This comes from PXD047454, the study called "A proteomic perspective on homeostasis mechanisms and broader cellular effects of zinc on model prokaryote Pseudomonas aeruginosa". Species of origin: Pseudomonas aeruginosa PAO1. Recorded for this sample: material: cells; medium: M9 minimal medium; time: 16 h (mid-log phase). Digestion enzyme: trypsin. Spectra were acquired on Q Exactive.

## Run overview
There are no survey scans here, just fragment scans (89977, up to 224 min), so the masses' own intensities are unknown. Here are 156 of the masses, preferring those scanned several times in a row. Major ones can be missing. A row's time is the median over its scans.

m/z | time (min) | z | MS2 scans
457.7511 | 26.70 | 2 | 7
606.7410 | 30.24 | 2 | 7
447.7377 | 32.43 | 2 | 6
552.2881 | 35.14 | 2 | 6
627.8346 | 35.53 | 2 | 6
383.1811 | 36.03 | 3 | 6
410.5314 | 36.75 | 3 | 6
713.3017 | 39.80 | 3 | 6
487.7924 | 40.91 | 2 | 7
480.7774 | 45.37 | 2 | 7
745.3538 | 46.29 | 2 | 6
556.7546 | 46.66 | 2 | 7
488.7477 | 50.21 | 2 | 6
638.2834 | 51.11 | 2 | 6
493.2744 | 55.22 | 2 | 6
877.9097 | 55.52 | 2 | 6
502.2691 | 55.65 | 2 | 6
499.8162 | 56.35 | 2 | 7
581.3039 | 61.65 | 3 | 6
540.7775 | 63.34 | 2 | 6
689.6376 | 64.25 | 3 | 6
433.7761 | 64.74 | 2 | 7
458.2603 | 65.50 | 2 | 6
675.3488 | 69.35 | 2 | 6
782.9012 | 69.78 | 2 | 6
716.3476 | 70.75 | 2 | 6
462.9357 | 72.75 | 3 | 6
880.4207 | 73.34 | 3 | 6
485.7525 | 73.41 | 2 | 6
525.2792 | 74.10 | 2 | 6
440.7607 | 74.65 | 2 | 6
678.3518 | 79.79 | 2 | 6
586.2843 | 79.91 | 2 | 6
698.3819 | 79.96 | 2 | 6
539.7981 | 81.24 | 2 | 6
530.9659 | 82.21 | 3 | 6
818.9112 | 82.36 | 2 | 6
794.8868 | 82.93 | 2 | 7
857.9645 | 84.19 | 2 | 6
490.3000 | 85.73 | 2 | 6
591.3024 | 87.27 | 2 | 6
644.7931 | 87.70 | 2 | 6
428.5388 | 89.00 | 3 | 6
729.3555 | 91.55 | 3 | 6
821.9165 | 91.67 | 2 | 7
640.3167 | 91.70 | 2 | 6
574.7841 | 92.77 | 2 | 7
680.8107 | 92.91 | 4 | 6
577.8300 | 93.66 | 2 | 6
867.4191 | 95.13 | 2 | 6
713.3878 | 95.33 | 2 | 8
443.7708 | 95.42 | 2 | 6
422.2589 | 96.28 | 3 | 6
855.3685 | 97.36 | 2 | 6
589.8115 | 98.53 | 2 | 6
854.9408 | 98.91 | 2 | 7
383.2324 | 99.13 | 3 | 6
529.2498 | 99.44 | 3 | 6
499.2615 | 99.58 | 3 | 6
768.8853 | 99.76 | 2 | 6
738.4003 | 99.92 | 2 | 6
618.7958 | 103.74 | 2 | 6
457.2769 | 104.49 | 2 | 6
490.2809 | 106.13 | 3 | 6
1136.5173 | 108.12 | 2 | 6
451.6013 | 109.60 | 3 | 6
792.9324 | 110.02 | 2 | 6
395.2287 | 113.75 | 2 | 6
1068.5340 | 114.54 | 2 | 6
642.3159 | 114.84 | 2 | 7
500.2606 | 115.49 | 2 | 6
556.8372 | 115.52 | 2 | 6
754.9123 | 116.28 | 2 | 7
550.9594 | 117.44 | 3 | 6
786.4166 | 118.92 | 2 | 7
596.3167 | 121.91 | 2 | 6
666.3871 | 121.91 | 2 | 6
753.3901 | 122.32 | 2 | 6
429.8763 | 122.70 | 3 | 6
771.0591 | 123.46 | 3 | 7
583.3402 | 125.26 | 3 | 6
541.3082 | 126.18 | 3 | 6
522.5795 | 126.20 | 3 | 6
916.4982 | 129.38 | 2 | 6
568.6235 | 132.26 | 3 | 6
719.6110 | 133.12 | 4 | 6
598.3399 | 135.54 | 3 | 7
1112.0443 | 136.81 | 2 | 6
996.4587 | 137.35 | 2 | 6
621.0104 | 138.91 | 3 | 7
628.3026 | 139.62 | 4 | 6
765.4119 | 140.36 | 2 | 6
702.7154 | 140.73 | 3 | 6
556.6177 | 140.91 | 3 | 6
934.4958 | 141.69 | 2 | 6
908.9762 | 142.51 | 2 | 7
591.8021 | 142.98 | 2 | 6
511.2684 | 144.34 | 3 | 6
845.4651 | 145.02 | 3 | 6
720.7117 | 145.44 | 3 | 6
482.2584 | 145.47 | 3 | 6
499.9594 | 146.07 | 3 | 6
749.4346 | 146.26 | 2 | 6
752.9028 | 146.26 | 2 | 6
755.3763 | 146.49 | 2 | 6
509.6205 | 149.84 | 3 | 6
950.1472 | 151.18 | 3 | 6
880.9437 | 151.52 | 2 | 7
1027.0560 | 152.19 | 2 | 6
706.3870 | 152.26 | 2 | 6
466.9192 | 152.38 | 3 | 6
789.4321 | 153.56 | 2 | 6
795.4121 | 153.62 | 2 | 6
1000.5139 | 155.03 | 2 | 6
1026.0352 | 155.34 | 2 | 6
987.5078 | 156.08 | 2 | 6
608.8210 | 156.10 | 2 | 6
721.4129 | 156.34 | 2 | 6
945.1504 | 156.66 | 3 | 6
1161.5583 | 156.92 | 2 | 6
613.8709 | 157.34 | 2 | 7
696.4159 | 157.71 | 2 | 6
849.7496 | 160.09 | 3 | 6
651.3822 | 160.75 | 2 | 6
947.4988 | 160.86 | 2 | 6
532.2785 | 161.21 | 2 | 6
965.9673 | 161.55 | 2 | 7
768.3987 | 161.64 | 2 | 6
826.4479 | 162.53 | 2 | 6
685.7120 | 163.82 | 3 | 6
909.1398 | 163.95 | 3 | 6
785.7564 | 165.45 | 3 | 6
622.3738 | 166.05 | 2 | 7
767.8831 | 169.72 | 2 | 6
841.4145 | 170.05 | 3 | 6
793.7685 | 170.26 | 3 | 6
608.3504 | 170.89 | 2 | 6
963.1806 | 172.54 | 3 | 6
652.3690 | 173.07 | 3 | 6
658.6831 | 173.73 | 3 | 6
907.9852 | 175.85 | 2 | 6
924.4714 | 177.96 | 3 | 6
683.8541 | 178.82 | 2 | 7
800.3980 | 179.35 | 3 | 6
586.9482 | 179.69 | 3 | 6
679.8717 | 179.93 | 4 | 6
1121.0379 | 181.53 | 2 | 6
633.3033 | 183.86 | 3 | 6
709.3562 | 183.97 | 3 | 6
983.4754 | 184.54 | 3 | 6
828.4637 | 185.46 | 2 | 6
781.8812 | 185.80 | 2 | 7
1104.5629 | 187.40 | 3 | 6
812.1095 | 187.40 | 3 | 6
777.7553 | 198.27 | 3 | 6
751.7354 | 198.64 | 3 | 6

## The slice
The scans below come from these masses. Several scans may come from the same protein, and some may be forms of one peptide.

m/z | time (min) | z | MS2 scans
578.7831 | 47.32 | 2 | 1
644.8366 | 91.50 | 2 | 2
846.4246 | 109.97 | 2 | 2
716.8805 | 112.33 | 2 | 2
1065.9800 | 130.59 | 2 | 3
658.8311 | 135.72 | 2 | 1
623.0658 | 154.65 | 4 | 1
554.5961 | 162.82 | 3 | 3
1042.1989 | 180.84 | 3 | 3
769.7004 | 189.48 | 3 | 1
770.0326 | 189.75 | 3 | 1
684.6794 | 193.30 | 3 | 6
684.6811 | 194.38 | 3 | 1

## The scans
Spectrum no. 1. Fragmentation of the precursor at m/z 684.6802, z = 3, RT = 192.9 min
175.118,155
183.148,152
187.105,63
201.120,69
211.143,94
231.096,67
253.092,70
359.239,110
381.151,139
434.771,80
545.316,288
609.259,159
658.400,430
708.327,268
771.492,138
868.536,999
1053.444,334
Top candidate: DHQLDVTEDMPLLWAIR
ID confidence: 0.99
Also possible: -
Fragment annotation:
y7+ 868.536
y5+ 658.400
b9+ 1053.444
y4+ 545.316
b6+ 708.327
b5+ 609.259
y1+ 175.118
int PL-CO 183.148
b3+ 381.151
y3+ 359.239
int PL 211.143
y7++ 434.771
b2+ 253.092
int TE 231.096

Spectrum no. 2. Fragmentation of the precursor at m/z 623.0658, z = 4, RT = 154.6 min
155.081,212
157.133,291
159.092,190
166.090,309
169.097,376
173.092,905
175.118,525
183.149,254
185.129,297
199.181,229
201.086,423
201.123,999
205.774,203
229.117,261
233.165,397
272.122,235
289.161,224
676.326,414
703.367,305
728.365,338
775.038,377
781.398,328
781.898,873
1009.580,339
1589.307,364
Top candidate: unassigned

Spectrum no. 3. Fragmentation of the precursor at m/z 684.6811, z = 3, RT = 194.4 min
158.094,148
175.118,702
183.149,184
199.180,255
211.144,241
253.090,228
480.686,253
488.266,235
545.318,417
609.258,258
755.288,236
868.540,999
The same precursor as scan 1. Recurring here: that scan's b2+, b5+, y1+, y4+ and y7+.
Top candidate: DHQLDVTEDMPLLWAIR
ID confidence: 0.90
Also possible: -
Fragment annotation:
y7+ 868.540
y1+ 175.118
y4+ 545.318
b5+ 609.258
int PL 211.144
b2+ 253.090
int PL-CO 183.149
y1-NH3+ 158.094

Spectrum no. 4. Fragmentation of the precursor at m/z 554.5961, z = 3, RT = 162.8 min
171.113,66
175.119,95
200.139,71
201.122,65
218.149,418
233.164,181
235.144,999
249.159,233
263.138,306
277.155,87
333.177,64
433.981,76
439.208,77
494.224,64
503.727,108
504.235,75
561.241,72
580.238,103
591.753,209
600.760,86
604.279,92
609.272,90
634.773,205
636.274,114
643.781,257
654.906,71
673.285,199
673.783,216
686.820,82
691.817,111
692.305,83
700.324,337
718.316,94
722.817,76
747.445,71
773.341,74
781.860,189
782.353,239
Top candidate: VAVTLGYEYGDGFDR
ID confidence: 0.70
Also possible: -
Fragment annotation:
y14++ 781.860
y1+ 175.119
y14-NH3++ 773.341
b2+ 171.113

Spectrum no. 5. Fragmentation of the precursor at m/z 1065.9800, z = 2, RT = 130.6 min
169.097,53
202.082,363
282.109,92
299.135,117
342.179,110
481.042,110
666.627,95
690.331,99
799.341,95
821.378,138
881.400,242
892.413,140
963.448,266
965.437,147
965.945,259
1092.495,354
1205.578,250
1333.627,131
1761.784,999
Top candidate: SNPAPSDEQIEAAMAGNIC(cam)R
ID confidence: 0.99
Also possible: -
Fragment annotation:
y16+ 1761.784
b2+ 202.082
y10+ 1092.495
y9+ 963.448
y18++ isotope 965.945
y11+ 1205.578
y16++ 881.400
y18++ 965.437
y8+ 892.413
y7+ 821.378
y12+ 1333.627
b3+ 299.135
y6+ 690.331
b3-NH3+ 282.109
int PA 169.097

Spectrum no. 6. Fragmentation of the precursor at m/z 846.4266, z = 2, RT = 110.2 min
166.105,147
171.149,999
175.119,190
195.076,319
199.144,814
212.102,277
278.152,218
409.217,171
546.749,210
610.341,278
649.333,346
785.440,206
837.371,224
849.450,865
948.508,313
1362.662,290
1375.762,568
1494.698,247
Top candidate: VVMGGDGQVSLGNTVMK
ID confidence: 0.90
Also possible: -
Fragment annotation:
a2+ 171.149
y8+ 849.450
b2+ 199.144
y6+ 649.333
y9+ 948.508
y14+ 1362.662
y2+ 278.152

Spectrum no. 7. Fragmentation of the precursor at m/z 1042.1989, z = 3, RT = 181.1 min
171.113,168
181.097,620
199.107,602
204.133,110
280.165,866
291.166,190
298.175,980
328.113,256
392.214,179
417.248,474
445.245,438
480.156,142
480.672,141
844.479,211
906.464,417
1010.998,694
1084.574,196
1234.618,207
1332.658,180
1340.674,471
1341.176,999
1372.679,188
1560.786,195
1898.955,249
Top candidate: PTVFPDDSVGLVSPQTLHFNEPLELTSGK
ID confidence: 0.90
Also possible: -
Fragment annotation:
y25++ isotope 1341.176
b3+ 298.175
b3-H2O+ 280.165
b19-NH3++ 1010.998
b2-H2O+ 181.097
b2+ 199.107
a4+ 417.248
y25++ 1340.674
b4+ 445.245
int PDD 328.113
y8+ 844.479
y11+ 1234.618
y3+ 291.166
y4+ 392.214
a2+ 171.113
y2+ 204.133

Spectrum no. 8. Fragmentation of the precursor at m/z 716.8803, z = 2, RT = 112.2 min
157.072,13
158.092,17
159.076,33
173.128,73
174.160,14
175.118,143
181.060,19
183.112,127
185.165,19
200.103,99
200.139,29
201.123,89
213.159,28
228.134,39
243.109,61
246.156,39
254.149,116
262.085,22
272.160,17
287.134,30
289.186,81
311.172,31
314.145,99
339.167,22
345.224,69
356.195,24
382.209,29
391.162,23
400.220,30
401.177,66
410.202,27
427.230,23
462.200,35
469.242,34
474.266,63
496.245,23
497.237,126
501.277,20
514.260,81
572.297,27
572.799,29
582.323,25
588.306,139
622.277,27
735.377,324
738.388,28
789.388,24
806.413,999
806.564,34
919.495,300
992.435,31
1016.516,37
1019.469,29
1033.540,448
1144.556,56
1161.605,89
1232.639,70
Top candidate: LSAQNIAFNEVAR
ID confidence: 0.99
Also possible: -
Fragment annotation:
y7+ 806.413
y9+ 1033.540
y6+ 735.377
y8+ 919.495
y1+ 175.118
y5+ 588.306
b2-H2O+ 183.112
b5-NH3+ 497.237
b3-H2O+ 254.149
int AQ 200.103
int AQN 314.145
b2+ 201.123
y10+ 1161.605
b5+ 514.260
a2+ 173.128
y11+ 1232.639
y3+ 345.224
int SAQN 401.177
y4+ 474.266
int QN 243.109
y2+ 246.156
int NI 228.134
y9-NH3+ 1016.516
int AFNE 462.200
int SA 159.076
int SAQ 287.134
b4+ 400.220
b4-H2O+ 382.209
int NI-CO 200.139
y10-H2O++ isotope 572.799
y10-H2O++ 572.297
y7-NH3+ 789.388
int QNI 356.195
int FNE 391.162
int AQNI 427.230
b3+ 272.160
y1-NH3+ 158.092

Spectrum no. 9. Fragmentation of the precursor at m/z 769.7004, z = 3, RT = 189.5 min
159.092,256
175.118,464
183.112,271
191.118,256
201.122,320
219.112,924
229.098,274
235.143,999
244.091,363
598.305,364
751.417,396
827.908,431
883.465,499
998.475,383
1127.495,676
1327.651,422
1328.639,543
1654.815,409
Top candidate: VYGADFPMVTVEDWVHSQAR
ID confidence: 0.90
Also possible: -
Fragment annotation:
a2+ 235.143
y7+ 883.465
y1+ 175.118
y14++ 827.908
y11+ 1327.651
y14+ 1654.815
y8+ 998.475
y5+ 598.305
int VT 201.122
int VT-H2O 183.112
imm W 159.092

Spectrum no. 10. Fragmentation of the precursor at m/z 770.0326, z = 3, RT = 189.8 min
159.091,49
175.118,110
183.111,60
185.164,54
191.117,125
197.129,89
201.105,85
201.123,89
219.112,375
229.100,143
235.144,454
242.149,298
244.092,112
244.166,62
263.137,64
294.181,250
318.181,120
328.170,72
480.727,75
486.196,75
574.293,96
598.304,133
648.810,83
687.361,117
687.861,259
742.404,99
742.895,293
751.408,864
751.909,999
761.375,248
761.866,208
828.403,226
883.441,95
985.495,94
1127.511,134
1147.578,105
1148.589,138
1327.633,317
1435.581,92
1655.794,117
Top candidate: VYGADFPMVTVEDWVHSQAR as its M+1 isotope
ID confidence: 0.90
Also possible: -
Fragment annotation:
a2+ 235.144
y11+ 1327.633
y9+ 1127.511
y5+ 598.304
y1+ 175.118
y7+ 883.441
b2+ 263.137
imm W 159.091

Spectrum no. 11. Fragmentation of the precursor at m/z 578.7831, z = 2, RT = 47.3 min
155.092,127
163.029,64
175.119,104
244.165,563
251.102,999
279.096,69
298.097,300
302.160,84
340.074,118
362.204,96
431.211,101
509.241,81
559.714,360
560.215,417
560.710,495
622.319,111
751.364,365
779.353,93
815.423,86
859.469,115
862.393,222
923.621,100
Top candidate: HC(cam)LC(cam)IASAPK
ID confidence: 0.55
Also possible: -
Fragment annotation:
y2+ 244.165
b2+ 298.097
y8+ 859.469

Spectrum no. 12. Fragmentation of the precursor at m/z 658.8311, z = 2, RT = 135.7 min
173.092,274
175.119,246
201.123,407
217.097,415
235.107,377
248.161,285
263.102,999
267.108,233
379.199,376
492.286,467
Top candidate: FDANTYLLMTK
ID confidence: 0.90
Also possible: -
Fragment annotation:
b2+ 263.102
y4+ 492.286
a2+ 235.107
y3+ 379.199
y2+ 248.161

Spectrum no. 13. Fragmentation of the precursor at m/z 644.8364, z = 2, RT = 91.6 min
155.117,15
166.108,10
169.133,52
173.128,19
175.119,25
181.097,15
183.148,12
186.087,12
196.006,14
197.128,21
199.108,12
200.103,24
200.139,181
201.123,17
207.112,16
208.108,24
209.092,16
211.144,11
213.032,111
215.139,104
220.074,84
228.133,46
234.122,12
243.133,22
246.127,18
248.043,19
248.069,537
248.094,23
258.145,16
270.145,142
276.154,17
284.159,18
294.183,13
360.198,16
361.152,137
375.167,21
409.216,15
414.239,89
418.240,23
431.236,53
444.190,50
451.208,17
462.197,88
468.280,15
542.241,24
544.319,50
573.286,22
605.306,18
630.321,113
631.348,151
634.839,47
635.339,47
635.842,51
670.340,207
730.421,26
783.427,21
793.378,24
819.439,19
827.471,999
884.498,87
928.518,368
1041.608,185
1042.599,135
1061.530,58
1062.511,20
Top candidate: SC(cam)ITPVSLAQGR
ID confidence: 0.99
Also possible: -
Fragment annotation:
y8+ 827.471
b2+ 248.069
y9+ 928.518
y10+ 1041.608
y6+ 631.348
b3+ 361.152
int IT 215.139
y8++ 414.239
b4+ 462.197
a2+ 220.074
y4+ 431.236
int PV-CO 169.133
y5+ 544.319
b4-H2O+ 444.190
y7+ 730.421
y1+ 175.119
int AQ 200.103
int PV 197.128
int C(cam)IT 375.167
int SL-CO 173.128
int PVS 284.159
int SL 201.123
y3+ 360.198
int PVSLA 468.280
int TP-H2O 181.097
int TP 199.108
int QG 186.087

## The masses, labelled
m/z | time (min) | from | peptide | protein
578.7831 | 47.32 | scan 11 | HC(cam)LC(cam)IASAPK (uncertain) | metXS, if the peptide is right
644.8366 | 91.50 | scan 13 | SC(cam)ITPVSLAQGR | Probable oxidoreductase (Q9I1A0)
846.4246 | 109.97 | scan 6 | VVMGGDGQVSLGNTVMK | hslV
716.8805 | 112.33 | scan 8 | LSAQNIAFNEVAR | metXS
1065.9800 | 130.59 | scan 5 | SNPAPSDEQIEAAMAGNIC(cam)R | Probable oxidoreductase (Q9I1A0)
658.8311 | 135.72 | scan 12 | FDANTYLLMTK | metXS
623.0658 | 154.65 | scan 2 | unlabelled | -
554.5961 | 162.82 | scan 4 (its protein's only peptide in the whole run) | VAVTLGYEYGDGFDR (uncertain) | Solute-binding protein family 3/N-terminal domain-containing protein (Q9HTT0), if the peptide is right (rests on one peptide)
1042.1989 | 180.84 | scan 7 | PTVFPDDSVGLVSPQTLHFNEPLELTSGK | metXS
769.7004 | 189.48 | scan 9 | VYGADFPMVTVEDWVHSQAR | metXS
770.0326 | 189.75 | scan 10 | VYGADFPMVTVEDWVHSQAR as its M+1 isotope | metXS
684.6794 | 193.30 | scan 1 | DHQLDVTEDMPLLWAIR | Probable oxidoreductase (Q9I1A0)
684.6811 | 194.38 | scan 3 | DHQLDVTEDMPLLWAIR | Probable oxidoreductase (Q9I1A0)

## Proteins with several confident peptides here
- Scans 1, 3, 5 and 13: 3 peptides of Probable oxidoreductase (PA2379, Q9I1A0). These scans cover residues 10-26, 57-68 and 114-133 of its 156 residues.
- Scans 7, 8, 9, 10 and 12: 4 peptides of Homoserine O-succinyltransferase (metXS, P57714). These scans cover residues 2-30, 121-140, 186-198 and 279-289 of its 379 residues. Scan 11 may belong here too.